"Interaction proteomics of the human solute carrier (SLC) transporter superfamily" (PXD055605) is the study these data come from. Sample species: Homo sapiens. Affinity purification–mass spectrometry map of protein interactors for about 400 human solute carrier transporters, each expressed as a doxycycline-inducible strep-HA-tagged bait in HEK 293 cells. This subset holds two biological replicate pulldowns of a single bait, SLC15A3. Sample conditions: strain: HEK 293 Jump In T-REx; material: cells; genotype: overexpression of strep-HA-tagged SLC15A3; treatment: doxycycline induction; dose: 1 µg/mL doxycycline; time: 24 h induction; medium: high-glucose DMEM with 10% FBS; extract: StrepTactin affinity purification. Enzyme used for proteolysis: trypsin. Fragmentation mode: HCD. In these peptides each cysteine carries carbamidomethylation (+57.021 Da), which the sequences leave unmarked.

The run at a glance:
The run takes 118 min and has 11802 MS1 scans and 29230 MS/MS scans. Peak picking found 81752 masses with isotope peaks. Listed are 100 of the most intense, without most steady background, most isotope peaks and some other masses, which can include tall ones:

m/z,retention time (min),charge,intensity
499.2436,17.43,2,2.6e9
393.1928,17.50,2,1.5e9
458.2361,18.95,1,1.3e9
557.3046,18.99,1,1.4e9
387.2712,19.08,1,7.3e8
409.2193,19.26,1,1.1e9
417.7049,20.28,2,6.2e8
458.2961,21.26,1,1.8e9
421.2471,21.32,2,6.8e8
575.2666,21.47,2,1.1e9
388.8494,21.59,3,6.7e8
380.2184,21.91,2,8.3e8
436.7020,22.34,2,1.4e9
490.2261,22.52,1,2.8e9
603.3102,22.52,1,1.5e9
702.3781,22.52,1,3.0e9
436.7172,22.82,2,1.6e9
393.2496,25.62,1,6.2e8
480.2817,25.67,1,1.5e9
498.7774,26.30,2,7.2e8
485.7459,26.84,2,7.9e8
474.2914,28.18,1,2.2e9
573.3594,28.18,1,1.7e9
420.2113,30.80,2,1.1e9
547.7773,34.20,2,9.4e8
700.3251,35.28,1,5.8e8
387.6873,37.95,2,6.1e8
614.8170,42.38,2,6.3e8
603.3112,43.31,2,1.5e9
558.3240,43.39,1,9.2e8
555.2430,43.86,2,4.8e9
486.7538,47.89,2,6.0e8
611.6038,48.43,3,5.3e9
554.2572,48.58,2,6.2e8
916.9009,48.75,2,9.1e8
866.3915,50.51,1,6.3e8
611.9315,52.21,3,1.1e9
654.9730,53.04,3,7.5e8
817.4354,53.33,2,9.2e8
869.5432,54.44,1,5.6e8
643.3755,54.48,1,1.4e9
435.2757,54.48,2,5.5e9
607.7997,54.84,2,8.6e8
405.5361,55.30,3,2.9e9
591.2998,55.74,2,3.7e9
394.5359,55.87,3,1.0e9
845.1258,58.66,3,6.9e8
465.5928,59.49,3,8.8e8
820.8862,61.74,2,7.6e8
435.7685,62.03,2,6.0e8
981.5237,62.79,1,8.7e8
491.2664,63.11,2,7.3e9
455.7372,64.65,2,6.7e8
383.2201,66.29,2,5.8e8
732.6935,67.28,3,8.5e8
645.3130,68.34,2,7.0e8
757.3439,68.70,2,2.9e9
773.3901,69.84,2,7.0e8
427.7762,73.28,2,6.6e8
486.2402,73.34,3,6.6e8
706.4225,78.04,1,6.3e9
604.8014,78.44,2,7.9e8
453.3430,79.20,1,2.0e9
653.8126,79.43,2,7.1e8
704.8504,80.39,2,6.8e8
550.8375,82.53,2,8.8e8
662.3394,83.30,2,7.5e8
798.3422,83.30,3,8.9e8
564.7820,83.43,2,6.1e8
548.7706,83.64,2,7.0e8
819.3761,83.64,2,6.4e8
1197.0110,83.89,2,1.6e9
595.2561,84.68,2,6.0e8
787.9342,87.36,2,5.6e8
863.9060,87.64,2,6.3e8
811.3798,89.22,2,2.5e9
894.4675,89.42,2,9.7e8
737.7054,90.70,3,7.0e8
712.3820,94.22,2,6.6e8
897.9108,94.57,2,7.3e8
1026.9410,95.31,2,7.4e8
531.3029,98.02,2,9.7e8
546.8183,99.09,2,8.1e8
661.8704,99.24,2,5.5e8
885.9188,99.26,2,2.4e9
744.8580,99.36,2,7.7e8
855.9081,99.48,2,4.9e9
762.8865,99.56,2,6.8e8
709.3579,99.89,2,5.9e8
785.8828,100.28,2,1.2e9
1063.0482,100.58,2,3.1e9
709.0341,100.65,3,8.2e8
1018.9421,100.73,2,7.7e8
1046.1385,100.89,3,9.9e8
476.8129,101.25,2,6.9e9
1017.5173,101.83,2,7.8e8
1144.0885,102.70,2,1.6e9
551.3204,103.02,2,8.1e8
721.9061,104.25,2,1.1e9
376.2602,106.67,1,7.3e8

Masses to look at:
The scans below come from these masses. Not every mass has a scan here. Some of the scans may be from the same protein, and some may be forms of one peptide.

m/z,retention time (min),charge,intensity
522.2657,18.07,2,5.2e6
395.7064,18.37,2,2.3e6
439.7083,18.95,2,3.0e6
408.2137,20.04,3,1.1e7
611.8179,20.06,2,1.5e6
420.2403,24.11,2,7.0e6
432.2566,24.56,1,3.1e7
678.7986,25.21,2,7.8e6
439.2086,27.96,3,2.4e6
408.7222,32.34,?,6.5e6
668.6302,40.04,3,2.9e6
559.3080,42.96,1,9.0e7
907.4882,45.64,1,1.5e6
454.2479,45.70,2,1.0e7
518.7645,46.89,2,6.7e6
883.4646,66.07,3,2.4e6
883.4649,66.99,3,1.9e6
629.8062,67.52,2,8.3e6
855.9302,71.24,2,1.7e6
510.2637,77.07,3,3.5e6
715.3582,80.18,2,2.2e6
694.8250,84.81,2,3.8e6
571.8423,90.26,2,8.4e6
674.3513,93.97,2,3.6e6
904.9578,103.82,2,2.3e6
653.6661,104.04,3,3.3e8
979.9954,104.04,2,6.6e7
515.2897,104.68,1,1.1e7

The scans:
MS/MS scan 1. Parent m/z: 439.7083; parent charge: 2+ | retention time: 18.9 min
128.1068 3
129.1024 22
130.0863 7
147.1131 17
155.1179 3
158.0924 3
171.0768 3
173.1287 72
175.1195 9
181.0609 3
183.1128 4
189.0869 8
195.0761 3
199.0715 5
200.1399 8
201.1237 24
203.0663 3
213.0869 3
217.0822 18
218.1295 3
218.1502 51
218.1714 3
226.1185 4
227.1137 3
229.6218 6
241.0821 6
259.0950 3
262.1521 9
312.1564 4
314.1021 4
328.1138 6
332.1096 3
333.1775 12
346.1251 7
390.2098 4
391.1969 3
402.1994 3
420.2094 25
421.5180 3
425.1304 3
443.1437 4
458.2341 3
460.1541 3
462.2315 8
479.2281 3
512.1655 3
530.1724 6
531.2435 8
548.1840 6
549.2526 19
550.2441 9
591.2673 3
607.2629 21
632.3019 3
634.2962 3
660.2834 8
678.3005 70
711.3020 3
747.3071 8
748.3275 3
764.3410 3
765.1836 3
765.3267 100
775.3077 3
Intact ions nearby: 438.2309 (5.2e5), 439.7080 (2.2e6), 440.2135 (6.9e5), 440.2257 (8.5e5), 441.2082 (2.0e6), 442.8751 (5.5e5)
Suggested sequence: ISEQ[+0.9840]SDAK
Probability: 99%
From: ATP synthase F(1) complex subunit alpha, mitochondrial (ATP5F1A, P25705)
Interpreted peaks:
y1-H2O 129.1024
y1-NH3 130.0863
y1 147.1131
a2 173.1287
b2-H2O 183.1128
SE-CO internal 189.0869
SE-H2O internal 199.0715
y2-H2O 200.1399
b2 201.1237
SD internal 203.0663
SE internal 217.0822
y2 218.1502
EQ[+0.9840]-H2O internal 241.0821
EQ[+0.9840] internal 259.0950
b3-H2O 312.1564
SEQ[+0.9840]-H2O internal 328.1138
Q[+0.9840]SD internal 332.1096
y3 333.1775
SEQ[+0.9840] internal 346.1251
y4-H2O 402.1994
y4 420.2094
y5-H2O 531.2435
y5 549.2526
y6-H2O 660.2834
y6 678.3005
y7 765.3267

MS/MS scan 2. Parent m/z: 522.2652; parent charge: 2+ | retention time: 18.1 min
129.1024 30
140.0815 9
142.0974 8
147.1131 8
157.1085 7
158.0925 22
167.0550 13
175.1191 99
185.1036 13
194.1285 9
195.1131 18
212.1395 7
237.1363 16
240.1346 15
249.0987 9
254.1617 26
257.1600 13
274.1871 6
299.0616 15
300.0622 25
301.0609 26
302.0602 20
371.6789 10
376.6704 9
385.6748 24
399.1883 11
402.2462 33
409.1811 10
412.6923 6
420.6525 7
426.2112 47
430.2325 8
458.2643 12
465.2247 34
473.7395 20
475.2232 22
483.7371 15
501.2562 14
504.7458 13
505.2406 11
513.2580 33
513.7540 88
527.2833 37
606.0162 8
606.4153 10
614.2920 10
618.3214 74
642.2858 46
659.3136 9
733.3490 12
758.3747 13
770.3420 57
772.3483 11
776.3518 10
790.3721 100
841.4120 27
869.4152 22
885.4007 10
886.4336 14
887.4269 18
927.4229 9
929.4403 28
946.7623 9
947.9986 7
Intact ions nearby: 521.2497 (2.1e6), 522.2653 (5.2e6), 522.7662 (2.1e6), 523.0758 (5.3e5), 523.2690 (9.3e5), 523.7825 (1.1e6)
Suggested sequence: PRGDSEQVR
Probability: 99%
From: Tetraspanin-15 (TSPAN15, O95858)
Interpreted peaks:
y1-H2O 157.1085
y1-NH3 158.0925
y1 175.1191
b2-NH3 237.1363
b2 254.1617
y2-NH3 257.1600
y2 274.1871
b7-H2O++ 376.6704
b7++ 385.6748
y3 402.2462
b4-NH3 409.1811
b4 426.2112
y8-NH3++ 465.2247
y8++ 473.7395
p-H2O++ 513.2580
p-NH3++ 513.7540
a6 614.2920
y5 618.3214
b6 642.2858
y6 733.3490
b7 770.3420
y7 790.3721
a8 841.4120
b8 869.4152
y8-NH3 929.4403

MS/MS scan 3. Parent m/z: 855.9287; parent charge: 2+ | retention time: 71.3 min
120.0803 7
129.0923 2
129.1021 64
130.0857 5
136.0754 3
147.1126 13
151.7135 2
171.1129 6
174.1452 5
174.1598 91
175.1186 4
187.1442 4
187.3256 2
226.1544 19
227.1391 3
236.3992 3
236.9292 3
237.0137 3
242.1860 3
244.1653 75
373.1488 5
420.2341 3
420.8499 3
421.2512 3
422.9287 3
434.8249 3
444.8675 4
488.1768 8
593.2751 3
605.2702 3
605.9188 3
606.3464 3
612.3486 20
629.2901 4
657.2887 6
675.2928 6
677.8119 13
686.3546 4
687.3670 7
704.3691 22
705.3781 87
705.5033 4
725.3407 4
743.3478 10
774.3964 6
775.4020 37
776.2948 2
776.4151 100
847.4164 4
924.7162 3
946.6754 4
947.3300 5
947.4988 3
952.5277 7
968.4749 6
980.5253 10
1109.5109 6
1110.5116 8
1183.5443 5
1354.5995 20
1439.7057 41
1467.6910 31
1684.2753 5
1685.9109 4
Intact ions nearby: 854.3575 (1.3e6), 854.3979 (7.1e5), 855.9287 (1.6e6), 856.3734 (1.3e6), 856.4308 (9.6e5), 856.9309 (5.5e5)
Suggested sequence: [-17.0265]-QNFDVRPQSGANGLPK
Probability: 99%
From: Sarcoplasmic/endoplasmic reticulum calcium ATPase regulator ARLN (ARLN, Q8WVX3)
Interpreted peaks:
immonium F 120.0803
y1-H2O 129.1021
y1-NH3 130.0857
y1 147.1126
y2-H2O 226.1544
y2-NH3 227.1391
y2 244.1653
b3 373.1488
b4 488.1768
y12++ 612.3486
b13++ 677.8119
b6-H2O 725.3407
b6 743.3478
p-NH3++ 847.4164
b8 968.4749
b11 1183.5443
b13 1354.5995
a14 1439.7057
b14 1467.6910

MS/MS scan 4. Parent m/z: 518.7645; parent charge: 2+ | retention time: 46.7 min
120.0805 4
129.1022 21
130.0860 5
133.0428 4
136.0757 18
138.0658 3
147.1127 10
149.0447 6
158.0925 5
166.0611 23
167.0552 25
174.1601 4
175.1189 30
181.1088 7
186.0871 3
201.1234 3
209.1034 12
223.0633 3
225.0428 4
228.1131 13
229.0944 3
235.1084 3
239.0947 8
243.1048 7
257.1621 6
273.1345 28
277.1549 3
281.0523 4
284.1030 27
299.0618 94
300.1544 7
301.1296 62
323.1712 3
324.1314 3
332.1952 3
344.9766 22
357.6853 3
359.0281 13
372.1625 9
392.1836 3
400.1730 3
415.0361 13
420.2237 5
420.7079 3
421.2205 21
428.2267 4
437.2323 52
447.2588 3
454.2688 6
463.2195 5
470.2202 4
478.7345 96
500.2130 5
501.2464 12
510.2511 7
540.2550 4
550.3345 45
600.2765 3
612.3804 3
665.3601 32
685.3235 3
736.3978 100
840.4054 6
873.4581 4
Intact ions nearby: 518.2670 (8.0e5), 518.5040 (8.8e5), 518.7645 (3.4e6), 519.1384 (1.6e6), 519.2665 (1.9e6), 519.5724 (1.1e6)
Suggested sequence: YHADLYVR
Probability: 99%
From: 1-acyl-sn-glycerol-3-phosphate acyltransferase delta (AGPAT4, Q9NRZ5)
Interpreted peaks:
immonium Y 136.0757
y1-NH3 158.0925
y1 175.1189
HA-CO internal 181.1088
HA internal 209.1034
y2-NH3 257.1621
a2 273.1345
LY internal 277.1549
ADL internal 300.1544
b2 301.1296
HAD internal 324.1314
b3 372.1625
DLY internal 392.1836
y3-NH3 420.2237
y7-H2O++ 428.2267
y7++ 437.2323
ADLY internal 463.2195
p-NH3++ 510.2511
y4 550.3345
b5 600.2765
y5 665.3601
y6 736.3978
y7 873.4581

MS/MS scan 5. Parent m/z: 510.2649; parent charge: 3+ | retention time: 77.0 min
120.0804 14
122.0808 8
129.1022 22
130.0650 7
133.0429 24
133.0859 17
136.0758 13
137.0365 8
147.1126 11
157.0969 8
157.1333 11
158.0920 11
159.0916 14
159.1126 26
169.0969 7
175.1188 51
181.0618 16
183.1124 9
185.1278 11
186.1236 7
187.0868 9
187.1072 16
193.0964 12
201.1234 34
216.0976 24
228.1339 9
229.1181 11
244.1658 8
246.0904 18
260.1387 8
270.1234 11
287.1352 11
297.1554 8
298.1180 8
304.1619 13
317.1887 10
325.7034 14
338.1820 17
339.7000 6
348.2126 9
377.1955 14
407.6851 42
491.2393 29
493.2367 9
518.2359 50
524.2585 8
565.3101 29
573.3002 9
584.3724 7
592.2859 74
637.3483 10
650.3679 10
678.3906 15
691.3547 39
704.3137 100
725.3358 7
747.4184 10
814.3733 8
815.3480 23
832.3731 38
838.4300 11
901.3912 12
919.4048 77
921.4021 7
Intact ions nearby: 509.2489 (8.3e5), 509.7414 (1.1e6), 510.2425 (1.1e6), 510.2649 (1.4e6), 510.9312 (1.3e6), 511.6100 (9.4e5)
Suggested sequence: LSHLNLCVTNAMR
Probability: 90%
From: Chitobiosyldiphosphodolichol beta-mannosyltransferase (ALG1, Q9BT22)
Interpreted peaks:
immonium C(cam) 133.0429
y1-NH3 158.0920
y1 175.1188
b2-H2O 183.1124
b2 201.1234
TNA internal 287.1352
b3 338.1820
b6++ 339.7000
y3 377.1955
y4 491.2393
b5 565.3101
y5 592.2859
b6 678.3906
y6 691.3547
b7 838.4300

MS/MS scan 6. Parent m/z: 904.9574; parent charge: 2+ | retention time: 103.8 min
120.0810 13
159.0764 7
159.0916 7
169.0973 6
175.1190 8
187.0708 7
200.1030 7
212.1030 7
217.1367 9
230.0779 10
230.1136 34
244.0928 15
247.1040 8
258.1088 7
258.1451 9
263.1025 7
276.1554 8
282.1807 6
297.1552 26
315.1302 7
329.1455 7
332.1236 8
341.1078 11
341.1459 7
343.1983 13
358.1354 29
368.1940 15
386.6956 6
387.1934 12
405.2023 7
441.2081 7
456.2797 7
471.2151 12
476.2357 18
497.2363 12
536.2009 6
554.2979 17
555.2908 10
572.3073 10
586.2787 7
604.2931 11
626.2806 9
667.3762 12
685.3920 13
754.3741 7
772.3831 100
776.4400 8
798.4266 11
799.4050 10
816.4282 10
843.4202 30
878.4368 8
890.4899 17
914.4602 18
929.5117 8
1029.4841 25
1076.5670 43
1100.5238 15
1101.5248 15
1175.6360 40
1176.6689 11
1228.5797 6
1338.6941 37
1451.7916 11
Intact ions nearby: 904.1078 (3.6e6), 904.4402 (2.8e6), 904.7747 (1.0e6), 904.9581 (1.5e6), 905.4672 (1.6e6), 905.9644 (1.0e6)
Suggested sequence: DNQLYVWNNNFILR
Probability: 99%
From: Adhesion G protein-coupled receptor L2 (ADGRL2, O95490)
Interpreted peaks:
immonium F 120.0810
immonium W 159.0916
y1 175.1190
b2 230.0779
b3-NH3 341.1078
b3 358.1354
b4 471.2151
y6 776.4400
y7 890.4899
y8 1076.5670
y9 1175.6360
y10 1338.6941
y11 1451.7916

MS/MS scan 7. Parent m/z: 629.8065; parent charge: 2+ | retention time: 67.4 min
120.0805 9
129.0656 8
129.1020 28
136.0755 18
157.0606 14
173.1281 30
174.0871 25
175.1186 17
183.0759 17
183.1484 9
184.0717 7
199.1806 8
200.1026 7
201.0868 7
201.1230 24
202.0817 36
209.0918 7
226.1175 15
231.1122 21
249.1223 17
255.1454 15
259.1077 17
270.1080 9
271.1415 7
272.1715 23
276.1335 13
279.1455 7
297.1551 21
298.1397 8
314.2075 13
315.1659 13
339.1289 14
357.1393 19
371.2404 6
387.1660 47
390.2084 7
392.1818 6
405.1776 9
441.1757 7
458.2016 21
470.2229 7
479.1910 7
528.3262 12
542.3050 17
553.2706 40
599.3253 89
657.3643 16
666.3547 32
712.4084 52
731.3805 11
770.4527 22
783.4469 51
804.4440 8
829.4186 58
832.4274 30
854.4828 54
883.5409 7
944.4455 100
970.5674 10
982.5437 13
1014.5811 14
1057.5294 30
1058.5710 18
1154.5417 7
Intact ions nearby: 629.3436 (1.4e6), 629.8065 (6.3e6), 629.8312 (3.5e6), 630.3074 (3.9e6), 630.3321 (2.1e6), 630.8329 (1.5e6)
Suggested sequence: NSIDYIYNTR
Probability: 99%
From: Adhesion G protein-coupled receptor L2 (ADGRL2, O95490)
Interpreted peaks:
immonium Y 136.0755
a2 174.0871
y1 175.1186
b2-H2O 184.0717
b2 202.0817
b3-H2O 297.1551
b3-NH3 298.1397
b3 315.1659
y3 390.2084
IDY internal 392.1818
y4 553.2706
y5 666.3547
y6 829.4186
y7 944.4455
y8 1057.5294
Apparently also in the isolation window: EFQAALGGNVPR/2 at m/z 629.83, with y2 272.1715, y3 371.2404, b3 405.1776, y5 542.3050, y6 599.3253, y7 712.4084, y8 783.4469, y9 854.4828, y10 982.5437

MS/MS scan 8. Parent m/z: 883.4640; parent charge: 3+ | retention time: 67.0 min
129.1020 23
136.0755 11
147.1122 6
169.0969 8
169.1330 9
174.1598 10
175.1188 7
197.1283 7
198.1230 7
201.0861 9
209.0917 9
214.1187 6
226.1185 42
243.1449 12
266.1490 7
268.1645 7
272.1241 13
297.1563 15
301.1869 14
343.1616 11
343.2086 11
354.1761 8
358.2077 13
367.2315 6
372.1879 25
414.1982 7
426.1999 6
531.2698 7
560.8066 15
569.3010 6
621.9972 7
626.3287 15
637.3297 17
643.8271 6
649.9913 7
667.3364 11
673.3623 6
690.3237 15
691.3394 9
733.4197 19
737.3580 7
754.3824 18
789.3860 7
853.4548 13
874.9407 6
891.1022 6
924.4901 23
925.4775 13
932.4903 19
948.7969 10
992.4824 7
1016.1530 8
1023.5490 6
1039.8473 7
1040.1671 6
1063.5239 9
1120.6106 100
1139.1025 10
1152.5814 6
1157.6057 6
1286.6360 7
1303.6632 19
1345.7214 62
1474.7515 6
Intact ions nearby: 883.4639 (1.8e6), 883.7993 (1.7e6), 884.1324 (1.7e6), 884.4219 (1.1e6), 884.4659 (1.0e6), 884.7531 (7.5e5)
Suggested sequence: NKEPPAPAQQLQ[+0.9840]PQPVAVQGPEPAR
Probability: 90%
From: Putative divalent cation/proton antiporter TMEM165 (TMEM165, Q9HC07)
Interpreted peaks:
PA internal 169.0969
PV-CO internal 169.1330
y1 175.1188
PV internal 197.1283
b2-NH3 226.1185
b2 243.1449
PPA internal 266.1490
PVA internal 268.1645
PAQ internal 297.1563
y3 343.2086
b3-H2O 354.1761
PVAV internal 367.2315
b3 372.1879
b10++ 531.2698
y11++ 560.8066
y5 569.3010
y6 626.3287
b6 637.3297
b12-NH3++ 643.8271
PAQQLQ[+0.9840] internal 667.3364
y13++ 673.3623
y7-NH3 737.3580
y7 754.3824
y8 853.4548
y9 924.4901
y10 1023.5490
y11 1120.6106
y22++ 1139.1025
b12-NH3 1286.6360
b12 1303.6632
y13 1345.7214
y14 1474.7515

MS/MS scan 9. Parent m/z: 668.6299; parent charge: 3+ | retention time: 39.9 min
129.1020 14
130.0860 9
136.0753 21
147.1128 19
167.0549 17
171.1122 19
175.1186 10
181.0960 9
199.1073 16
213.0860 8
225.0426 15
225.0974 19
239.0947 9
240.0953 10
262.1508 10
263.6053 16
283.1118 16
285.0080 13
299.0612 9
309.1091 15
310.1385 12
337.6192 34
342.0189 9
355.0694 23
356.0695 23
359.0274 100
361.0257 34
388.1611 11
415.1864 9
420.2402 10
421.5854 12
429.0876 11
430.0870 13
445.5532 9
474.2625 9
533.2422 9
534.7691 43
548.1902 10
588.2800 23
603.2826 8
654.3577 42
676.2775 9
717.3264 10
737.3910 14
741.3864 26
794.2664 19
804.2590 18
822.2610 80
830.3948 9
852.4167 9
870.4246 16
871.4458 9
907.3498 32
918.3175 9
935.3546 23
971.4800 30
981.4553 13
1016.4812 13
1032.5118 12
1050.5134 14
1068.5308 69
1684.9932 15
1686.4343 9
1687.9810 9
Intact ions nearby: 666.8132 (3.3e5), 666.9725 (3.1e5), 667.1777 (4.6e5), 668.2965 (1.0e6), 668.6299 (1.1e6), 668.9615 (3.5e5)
Suggested sequence: HSYCCGGLPTESPHSSVK isolated at M+1
Probability: 99%
From: Adhesion G protein-coupled receptor L2 (ADGRL2, O95490)
Interpreted peaks:
y1-H2O 129.1020
y1-NH3 130.0860
immonium Y 136.0753
y1 147.1128
b2 225.0974
b3 388.1611
y4 420.2402
y10++ 534.7691
b4 548.1902
y6 654.3577
y7 741.3864
a7 794.2664
b7-H2O 804.2590
b7 822.2610
y8-H2O 852.4167
y8 870.4246
a8 907.3498
b8 935.3546
y9 971.4800
y10-H2O 1050.5134
y10 1068.5308

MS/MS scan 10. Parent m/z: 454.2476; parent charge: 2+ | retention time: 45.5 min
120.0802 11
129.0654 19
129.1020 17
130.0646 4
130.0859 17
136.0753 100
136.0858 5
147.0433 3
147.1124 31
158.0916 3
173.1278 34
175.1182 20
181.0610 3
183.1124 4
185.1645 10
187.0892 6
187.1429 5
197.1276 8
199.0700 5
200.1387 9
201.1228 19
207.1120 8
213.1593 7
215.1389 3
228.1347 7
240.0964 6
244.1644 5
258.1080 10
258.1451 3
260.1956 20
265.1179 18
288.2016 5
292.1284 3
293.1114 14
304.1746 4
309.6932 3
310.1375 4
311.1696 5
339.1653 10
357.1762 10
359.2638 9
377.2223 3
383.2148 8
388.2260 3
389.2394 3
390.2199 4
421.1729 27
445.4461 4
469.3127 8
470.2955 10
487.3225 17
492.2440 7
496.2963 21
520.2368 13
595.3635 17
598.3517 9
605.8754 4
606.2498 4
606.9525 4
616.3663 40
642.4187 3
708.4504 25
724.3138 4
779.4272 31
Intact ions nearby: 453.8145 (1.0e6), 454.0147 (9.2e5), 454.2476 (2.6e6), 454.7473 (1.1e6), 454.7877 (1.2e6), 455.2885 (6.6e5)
Suggested sequence: GAYEQVIK
Probability: 99%
From: Calcium-transporting ATPase type 2C member 1 (ATP2C1, P98194)
Interpreted peaks:
b2 129.0654
y1-H2O 129.1020
y1-NH3 130.0859
immonium Y 136.0753
y1 147.1124
VI-CO internal 185.1645
QV-CO internal 200.1387
VI internal 213.1593
QV internal 228.1347
EQ-H2O internal 240.0964
y4++ 244.1644
EQ internal 258.1080
y2 260.1956
YE-CO internal 265.1179
b3 292.1284
YE internal 293.1114
EQV-H2O internal 339.1653
EQV internal 357.1762
y3 359.2638
y6++ 390.2199
b4 421.1729
y4-H2O 469.3127
y4-NH3 470.2955
y4 487.3225
YEQV internal 520.2368
y5-H2O 598.3517
y5 616.3663
y6 779.4272
Apparently also in the isolation window: TVLVIAHR/2 at m/z 454.79, with y1 175.1182, b2 201.1228, y3 383.2148, y4 496.2963, y5 595.3635, y6 708.4504

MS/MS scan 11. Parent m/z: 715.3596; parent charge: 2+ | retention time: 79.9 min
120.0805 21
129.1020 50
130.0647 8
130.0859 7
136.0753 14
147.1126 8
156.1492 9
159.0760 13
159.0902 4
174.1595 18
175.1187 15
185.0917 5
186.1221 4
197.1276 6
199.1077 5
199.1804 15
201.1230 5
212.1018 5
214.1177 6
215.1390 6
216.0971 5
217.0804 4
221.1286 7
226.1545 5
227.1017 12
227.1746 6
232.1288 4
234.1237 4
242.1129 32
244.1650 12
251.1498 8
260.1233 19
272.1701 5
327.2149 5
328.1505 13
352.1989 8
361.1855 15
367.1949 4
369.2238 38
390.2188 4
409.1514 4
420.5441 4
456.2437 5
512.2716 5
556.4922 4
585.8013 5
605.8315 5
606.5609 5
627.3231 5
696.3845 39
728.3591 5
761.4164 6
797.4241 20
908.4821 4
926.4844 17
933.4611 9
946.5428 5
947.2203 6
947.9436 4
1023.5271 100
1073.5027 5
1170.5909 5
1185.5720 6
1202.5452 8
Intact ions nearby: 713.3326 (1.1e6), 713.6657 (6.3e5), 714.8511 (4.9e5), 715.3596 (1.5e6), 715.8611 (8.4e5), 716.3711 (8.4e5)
Suggested sequence: TGTFPETPMVPPR
Probability: 99%
From: 1-acyl-sn-glycerol-3-phosphate acyltransferase delta (AGPAT4, Q9NRZ5)
Interpreted peaks:
immonium F 120.0805
b2 159.0760
y1 175.1187
VP internal 197.1276
TP internal 199.1077
PE internal 227.1017
a3 232.1288
b3-H2O 242.1129
b3 260.1233
y2 272.1701
PET internal 328.1505
y3-NH3 352.1989
y3 369.2238
y7-H2O++ 390.2188
y9++ 512.2716
y10++ 585.8013
y11-H2O++ 627.3231
y6 696.3845
y9 1023.5271
y10 1170.5909

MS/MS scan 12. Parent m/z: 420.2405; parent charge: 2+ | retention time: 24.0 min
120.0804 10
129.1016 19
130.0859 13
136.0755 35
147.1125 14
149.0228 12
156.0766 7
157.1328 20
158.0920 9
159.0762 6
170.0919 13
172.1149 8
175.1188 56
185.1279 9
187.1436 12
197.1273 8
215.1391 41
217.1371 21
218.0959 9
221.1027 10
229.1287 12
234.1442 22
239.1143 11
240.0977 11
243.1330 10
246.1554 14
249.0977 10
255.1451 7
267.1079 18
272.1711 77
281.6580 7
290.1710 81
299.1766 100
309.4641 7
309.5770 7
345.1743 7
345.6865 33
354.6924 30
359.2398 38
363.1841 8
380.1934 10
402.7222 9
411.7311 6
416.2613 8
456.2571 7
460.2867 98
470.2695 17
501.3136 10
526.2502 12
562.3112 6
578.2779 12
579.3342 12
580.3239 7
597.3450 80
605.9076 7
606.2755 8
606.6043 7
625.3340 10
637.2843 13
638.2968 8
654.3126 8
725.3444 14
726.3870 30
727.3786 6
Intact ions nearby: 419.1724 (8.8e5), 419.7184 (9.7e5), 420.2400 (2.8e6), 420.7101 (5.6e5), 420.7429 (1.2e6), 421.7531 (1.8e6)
Suggested sequence: LEHTLAR
Probability: 99%
From: Calcium-transporting ATPase type 2C member 1 (ATP2C1, P98194)
Interpreted peaks:
LA-CO internal 157.1328
y1-NH3 158.0920
y1 175.1188
LA internal 185.1279
a2 215.1391
HT-H2O internal 221.1027
y2-NH3 229.1287
HT internal 239.1143
b2 243.1330
y2 246.1554
EH-H2O internal 249.0977
EH internal 267.1079
y5-H2O++ 290.1710
y5++ 299.1766
y6-H2O++ 354.6924
y3 359.2398
b3 380.1934
y4 460.2867
y5-H2O 579.3342
y5-NH3 580.3239
y5 597.3450
y6 726.3870

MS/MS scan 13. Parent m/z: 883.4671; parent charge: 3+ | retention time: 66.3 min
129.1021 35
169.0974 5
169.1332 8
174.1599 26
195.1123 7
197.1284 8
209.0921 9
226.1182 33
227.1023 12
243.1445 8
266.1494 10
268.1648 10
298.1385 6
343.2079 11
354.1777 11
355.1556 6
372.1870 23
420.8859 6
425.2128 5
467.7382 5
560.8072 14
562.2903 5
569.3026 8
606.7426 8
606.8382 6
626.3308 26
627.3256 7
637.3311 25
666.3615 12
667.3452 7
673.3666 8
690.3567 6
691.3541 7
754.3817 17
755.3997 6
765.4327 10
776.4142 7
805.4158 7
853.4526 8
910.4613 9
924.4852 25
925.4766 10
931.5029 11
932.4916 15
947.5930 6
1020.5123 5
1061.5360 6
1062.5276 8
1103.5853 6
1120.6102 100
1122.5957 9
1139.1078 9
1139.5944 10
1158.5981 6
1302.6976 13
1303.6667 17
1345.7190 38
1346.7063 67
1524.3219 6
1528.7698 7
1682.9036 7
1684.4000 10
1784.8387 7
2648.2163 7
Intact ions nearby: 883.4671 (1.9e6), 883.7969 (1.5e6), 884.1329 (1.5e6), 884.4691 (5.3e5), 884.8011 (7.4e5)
Suggested sequence: NKEPPAPAQQLQ[+0.9840]PQPVAVQGPEPAR
Probability: 40%
Not ruled out: NKEPPAPAQ[+0.9840]QLQPQPVAVQGPEPAR, probability 35%; NKEPPAPAQQ[+0.9840]LQPQPVAVQGPEPAR, probability 15%; NKEPPAPAQQLQPQPVAVQGPEPAR isolated at M+1, probability 5%
From: Putative divalent cation/proton antiporter TMEM165 (TMEM165, Q9HC07)
Interpreted peaks (best match):
PA internal 169.0974
PV-CO internal 169.1332
PP internal 195.1123
PV internal 197.1284
EP-H2O internal 209.0921
b2-NH3 226.1182
EP internal 227.1023
b2 243.1445
PPA internal 266.1494
PVA internal 268.1648
EPA internal 298.1385
y3 343.2079
b3-H2O 354.1777
b3 372.1870
PAQQ internal 425.2128
y11++ 560.8072
y5 569.3026
y6 626.3308
b6 637.3311
y13++ 673.3666
y7 754.3817
b8 805.4158
y8 853.4526
y9 924.4852
b10 1061.5360
y11-NH3 1103.5853
y11 1120.6102
y22++ 1139.1078
b12 1303.6667
y13 1345.7190
b14 1528.7698

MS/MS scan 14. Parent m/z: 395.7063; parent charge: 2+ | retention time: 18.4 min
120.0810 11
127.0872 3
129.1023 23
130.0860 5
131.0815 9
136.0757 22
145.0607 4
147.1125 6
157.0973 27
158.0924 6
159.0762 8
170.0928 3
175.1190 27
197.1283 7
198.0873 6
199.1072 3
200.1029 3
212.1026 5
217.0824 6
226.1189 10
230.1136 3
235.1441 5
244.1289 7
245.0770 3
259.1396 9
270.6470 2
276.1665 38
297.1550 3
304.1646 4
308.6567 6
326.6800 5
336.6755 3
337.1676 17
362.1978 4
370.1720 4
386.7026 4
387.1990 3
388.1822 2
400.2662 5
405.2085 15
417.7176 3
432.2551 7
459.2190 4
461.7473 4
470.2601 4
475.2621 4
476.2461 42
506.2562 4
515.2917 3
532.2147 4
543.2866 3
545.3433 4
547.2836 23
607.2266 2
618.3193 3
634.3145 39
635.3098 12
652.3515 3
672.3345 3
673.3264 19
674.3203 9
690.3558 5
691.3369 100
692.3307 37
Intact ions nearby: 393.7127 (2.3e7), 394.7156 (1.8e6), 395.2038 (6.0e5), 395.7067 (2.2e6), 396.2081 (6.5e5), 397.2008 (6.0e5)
Suggested sequence: VGSAAQ[+0.9840]TR
Probability: 99%
From: ATP synthase F(1) complex subunit alpha, mitochondrial (ATP5F1A, P25705)
Interpreted peaks:
a2 129.1023
SA-CO internal 131.0815
GS internal 145.0607
b2 157.0973
y1-NH3 158.0924
SA internal 159.0762
y1 175.1190
b3-H2O 226.1189
y4-NH3++ 230.1136
b3 244.1289
y2-NH3 259.1396
y2 276.1665
b4-H2O 297.1550
y6-H2O++ 308.6567
y7-H2O++ 337.1676
p-H2O++ 386.7026
y3-H2O 387.1990
y3-NH3 388.1822
y3 405.2085
y4-NH3 459.2190
y4 476.2461
y5 547.2836
y6 634.3145
y7-H2O 673.3264
y7 691.3369

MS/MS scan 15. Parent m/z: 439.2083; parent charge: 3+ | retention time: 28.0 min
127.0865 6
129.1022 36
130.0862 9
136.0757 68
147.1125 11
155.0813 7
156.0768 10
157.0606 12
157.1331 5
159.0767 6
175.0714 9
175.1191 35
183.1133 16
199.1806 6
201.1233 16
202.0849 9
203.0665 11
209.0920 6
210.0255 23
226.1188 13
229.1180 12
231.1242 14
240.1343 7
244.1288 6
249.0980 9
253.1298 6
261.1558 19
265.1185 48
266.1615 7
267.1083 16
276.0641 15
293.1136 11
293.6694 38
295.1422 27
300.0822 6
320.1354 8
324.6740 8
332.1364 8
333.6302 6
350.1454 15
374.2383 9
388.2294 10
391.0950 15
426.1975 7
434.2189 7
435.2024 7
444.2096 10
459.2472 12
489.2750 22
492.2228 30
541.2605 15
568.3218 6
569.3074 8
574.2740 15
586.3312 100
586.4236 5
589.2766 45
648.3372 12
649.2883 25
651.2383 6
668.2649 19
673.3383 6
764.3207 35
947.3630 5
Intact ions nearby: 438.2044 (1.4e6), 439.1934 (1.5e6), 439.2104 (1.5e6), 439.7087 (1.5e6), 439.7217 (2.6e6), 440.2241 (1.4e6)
Suggested sequence: GEKEPPSPGMER isolated at M+2
Probability: 90%
From: Ribosomal RNA processing protein 1 homolog A (RRP1, P56182)
Interpreted peaks:
a2 159.0767
y1 175.1191
y5++ 295.1422
b4-H2O 426.1975
y3 435.2024
b4 444.2096
y4 492.2228
b5 541.2605
y5 589.2766

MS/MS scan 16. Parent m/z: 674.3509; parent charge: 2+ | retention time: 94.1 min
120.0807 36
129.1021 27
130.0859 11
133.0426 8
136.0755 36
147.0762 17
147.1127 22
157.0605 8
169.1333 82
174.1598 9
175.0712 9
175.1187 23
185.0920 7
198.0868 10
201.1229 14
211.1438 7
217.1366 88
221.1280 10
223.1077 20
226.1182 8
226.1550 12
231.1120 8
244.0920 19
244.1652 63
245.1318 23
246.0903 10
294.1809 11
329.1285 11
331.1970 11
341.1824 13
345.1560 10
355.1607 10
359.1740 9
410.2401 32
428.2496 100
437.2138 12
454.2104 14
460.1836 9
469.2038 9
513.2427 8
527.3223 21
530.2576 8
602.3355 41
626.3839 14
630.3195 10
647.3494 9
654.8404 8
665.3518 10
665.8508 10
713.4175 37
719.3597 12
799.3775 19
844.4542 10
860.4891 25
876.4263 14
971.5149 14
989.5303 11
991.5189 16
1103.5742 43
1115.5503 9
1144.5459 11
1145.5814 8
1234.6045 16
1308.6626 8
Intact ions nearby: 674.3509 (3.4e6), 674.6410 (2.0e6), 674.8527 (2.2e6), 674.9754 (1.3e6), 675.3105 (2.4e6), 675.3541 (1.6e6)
Suggested sequence: IMNT[+27.9949]FSVVPSPK
Probability: 90%
From: Tubulin beta-4B chain (TUBB4B, P68371) (or a close relative)
Interpreted peaks:
immonium F 120.0807
y1-H2O 129.1021
y1-NH3 130.0859
y1 147.1127
PS internal 185.0920
a2 217.1366
y2-H2O 226.1550
NT[+27.9949] internal 244.0920
y2 244.1652
b2 245.1318
MN internal 246.0903
y3 331.1970
b3 359.1740
y4-H2O 410.2401
y4 428.2496
y5 527.3223
y6 626.3839
p-H2O++ 665.3518
p-H2O++ isotope 665.8508
y7 713.4175
y8 860.4891
y9-H2O 971.5149
y9 989.5303
y10 1103.5742
y11 1234.6045

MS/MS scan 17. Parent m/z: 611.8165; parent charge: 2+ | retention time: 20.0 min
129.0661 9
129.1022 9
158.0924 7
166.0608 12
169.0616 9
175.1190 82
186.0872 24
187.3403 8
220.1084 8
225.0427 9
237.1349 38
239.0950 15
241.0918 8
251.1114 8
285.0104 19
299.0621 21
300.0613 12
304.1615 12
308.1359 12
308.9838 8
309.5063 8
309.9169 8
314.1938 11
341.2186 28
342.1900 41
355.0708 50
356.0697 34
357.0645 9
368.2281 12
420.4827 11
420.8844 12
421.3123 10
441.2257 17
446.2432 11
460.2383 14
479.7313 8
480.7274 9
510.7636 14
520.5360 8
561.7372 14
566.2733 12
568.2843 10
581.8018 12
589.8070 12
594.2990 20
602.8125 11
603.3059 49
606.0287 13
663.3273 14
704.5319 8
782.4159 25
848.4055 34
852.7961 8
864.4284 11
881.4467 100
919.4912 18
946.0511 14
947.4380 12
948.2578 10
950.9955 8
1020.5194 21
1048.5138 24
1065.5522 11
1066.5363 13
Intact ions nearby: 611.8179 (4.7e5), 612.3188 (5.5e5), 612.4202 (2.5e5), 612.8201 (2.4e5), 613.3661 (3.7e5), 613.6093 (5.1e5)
Suggested sequence: GQRPETLHER
Probability: 99%
From: Sigma intracellular receptor 2 (TMEM97, Q5BJF2)
Interpreted peaks:
a2 158.0924
b2-NH3 169.0616
y1 175.1190
b2 186.0872
y2 304.1615
a3 314.1938
b3 342.1900
b8++ 460.2383
y8-NH3++ 510.7636
b5 568.2843
p-H2O++ 602.8125
p-NH3++ 603.3059
b7 782.4159
y7-NH3 864.4284
y7 881.4467
y8-NH3 1020.5194
b9 1048.5138

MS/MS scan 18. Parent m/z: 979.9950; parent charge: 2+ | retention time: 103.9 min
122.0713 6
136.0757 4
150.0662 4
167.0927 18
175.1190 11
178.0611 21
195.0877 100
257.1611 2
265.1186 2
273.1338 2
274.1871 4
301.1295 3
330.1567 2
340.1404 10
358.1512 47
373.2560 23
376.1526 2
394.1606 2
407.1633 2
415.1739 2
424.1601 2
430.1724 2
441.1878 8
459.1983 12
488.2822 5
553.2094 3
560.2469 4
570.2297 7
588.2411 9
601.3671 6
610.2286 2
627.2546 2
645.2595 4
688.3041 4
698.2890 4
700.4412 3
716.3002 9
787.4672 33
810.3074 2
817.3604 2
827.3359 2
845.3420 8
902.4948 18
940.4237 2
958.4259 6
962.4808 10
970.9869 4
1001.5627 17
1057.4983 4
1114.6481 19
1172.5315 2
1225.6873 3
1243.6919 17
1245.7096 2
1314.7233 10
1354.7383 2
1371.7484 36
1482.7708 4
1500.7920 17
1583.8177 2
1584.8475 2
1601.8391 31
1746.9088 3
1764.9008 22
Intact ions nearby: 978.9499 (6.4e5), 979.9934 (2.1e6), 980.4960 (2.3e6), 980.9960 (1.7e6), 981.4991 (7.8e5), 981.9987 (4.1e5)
Suggested sequence: GHYTEGAELVDSVLDVVR
Probability: 99%
From: Tubulin beta-4B chain (TUBB4B, P68371) (or a close relative)
Interpreted peaks:
immonium Y 136.0757
a2 167.0927
y1 175.1190
b2 195.0877
y2-NH3 257.1611
YT internal 265.1186
HY-CO internal 273.1338
y2 274.1871
HY internal 301.1295
a3 330.1567
b3-H2O 340.1404
b3 358.1512
y3 373.2560
YTE-H2O internal 376.1526
YTE internal 394.1606
b4-H2O 441.1878
b4 459.1983
y4 488.2822
a5 560.2469
b5-H2O 570.2297
b5 588.2411
y5 601.3671
b6-H2O 627.2546
b6 645.2595
a7 688.3041
b7-H2O 698.2890
y6 700.4412
b7 716.3002
y7 787.4672
b8-H2O 827.3359
b8 845.3420
y8 902.4948
b9-H2O 940.4237
b9 958.4259
p-H2O++ 970.9869
y9 1001.5627
b10 1057.4983
y10 1114.6481
b11 1172.5315
y11-H2O 1225.6873
y11 1243.6919
y12 1314.7233
y13 1371.7484
y14-H2O 1482.7708
y14 1500.7920
y15-H2O 1583.8177
y15 1601.8391
y16 1764.9008

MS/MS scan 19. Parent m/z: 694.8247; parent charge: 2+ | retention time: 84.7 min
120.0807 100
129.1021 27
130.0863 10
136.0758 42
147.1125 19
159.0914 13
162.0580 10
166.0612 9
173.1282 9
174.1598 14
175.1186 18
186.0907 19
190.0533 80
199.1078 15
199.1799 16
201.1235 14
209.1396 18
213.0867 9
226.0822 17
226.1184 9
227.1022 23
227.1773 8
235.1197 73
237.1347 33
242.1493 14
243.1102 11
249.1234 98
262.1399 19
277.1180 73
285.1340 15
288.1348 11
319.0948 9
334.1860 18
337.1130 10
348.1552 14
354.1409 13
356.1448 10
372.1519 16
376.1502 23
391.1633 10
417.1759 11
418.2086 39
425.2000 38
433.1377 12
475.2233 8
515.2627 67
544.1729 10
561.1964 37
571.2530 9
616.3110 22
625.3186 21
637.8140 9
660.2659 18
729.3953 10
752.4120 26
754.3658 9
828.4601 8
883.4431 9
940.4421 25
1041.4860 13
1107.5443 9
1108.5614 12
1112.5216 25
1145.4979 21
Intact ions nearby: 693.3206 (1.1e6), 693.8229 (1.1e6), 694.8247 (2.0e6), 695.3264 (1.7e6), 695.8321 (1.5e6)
Suggested sequence: FEATWETVYDK
Probability: 99%
From: Adhesion G protein-coupled receptor L2 (ADGRL2, O95490)
Interpreted peaks:
immonium F 120.0807
y1-H2O 129.1021
y1-NH3 130.0863
immonium Y 136.0758
y1 147.1125
immonium W 159.0914
a2 249.1234
y2 262.1399
b2 277.1180
b3 348.1552
TWE internal 417.1759
y3 425.2000
y5 625.3186
y6 754.3658
y7 940.4421
y8 1041.4860
y9 1112.5216

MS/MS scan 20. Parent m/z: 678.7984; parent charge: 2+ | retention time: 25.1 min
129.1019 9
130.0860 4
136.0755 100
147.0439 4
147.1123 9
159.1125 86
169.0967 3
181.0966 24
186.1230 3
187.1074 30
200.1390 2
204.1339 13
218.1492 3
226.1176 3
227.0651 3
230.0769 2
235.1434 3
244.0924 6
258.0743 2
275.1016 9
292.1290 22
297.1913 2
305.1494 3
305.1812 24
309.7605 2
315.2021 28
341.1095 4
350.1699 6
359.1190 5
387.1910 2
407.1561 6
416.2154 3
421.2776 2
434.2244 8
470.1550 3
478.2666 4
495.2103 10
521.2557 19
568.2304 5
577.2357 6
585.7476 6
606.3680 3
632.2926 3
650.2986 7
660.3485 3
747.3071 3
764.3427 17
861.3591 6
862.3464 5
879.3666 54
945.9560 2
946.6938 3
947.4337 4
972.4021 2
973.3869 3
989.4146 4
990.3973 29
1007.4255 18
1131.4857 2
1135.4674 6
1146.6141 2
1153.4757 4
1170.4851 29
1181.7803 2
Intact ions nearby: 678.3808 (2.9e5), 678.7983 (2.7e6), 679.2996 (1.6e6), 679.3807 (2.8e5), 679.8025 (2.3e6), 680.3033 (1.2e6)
Suggested sequence: SVYQDNESETGK
Probability: 99%
From: Adhesion G protein-coupled receptor L2 (ADGRL2, O95490)
Interpreted peaks:
y1-H2O 129.1019
y1-NH3 130.0860
immonium Y 136.0755
y1 147.1123
a2 159.1125
b2-H2O 169.0967
y2-H2O 186.1230
b2 187.1074
y2 204.1339
DN internal 230.0769
QD internal 244.0924
YQ internal 292.1290
y3 305.1812
DNE-H2O internal 341.1095
b3 350.1699
DNE internal 359.1190
YQD internal 407.1561
y4-H2O 416.2154
y4 434.2244
y9-H2O++ 495.2103
y5 521.2557
y10-NH3++ 577.2357
y10++ 585.7476
y6-H2O 632.2926
y6 650.2986
y7-NH3 747.3071
y7 764.3427
y8-H2O 861.3591
y8-NH3 862.3464
y8 879.3666
y9-H2O 989.4146
y9-NH3 990.3973
y9 1007.4255
y10 1170.4851

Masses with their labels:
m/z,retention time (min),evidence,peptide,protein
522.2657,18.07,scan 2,PRGDSEQVR,TSPAN15
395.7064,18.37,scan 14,VGSAAQ[+0.9840]TR,ATP5F1A
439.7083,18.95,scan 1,ISEQ[+0.9840]SDAK,ATP5F1A
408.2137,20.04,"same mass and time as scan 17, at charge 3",GQRPETLHER,TMEM97
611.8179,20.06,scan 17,GQRPETLHER,TMEM97
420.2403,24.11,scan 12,LEHTLAR,ATP2C1
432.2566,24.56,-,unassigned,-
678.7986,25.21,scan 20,SVYQDNESETGK,ADGRL2
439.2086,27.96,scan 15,GEKEPPSPGMER isolated at M+2,RRP1
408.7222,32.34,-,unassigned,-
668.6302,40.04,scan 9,HSYCCGGLPTESPHSSVK isolated at M+1,ADGRL2
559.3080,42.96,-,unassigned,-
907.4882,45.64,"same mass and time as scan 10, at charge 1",GAYEQVIK,ATP2C1
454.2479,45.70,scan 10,GAYEQVIK,ATP2C1
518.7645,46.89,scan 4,YHADLYVR,AGPAT4
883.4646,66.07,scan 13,NKEPPAPAQQLQ[+0.9840]PQPVAVQGPEPAR (modification uncertain),TMEM165
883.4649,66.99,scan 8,NKEPPAPAQQLQ[+0.9840]PQPVAVQGPEPAR,TMEM165
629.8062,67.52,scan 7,NSIDYIYNTR,ADGRL2
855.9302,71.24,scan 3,[-17.0265]-QNFDVRPQSGANGLPK,ARLN
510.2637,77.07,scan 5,LSHLNLCVTNAMR,ALG1
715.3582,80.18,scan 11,TGTFPETPMVPPR,AGPAT4
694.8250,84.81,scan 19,FEATWETVYDK,ADGRL2
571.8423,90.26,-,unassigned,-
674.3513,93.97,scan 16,IMNT[+27.9949]FSVVPSPK,TUBB4B (or a close relative)
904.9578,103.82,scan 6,DNQLYVWNNNFILR,ADGRL2
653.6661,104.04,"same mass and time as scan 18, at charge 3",GHYTEGAELVDSVLDVVR,TUBB4B (or a close relative)
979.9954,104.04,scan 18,GHYTEGAELVDSVLDVVR,TUBB4B (or a close relative)
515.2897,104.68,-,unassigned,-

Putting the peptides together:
- Scans 1 and 14: 2 peptides of ATP synthase F(1) complex subunit alpha, mitochondrial (ATP5F1A, P25705). These scans cover residues 417-424 and 532-539 of its 553 residues.
- Scans 4 and 11: 2 peptides of 1-acyl-sn-glycerol-3-phosphate acyltransferase delta (AGPAT4, Q9NRZ5). These scans cover residues 249-256 and 291-303 of its 378 residues.
- Scans 6, 7, 9, 19 and 20: 5 peptides of Adhesion G protein-coupled receptor L2 (ADGRL2, O95490). These scans cover residues 298-308, 326-347, 374-387 and 1101-1118 of its 1459 residues.
- Scans 10 and 12: 2 peptides of Calcium-transporting ATPase type 2C member 1 (ATP2C1, P98194). These scans cover residues 147-153 and 481-488 of its 919 residues.
- Scans 16 and 18: 2 peptides of Tubulin beta-4B chain (TUBB4B, P68371). These scans cover residues 104-121 and 163-174 of its 445 residues. Each could also come from a close relative.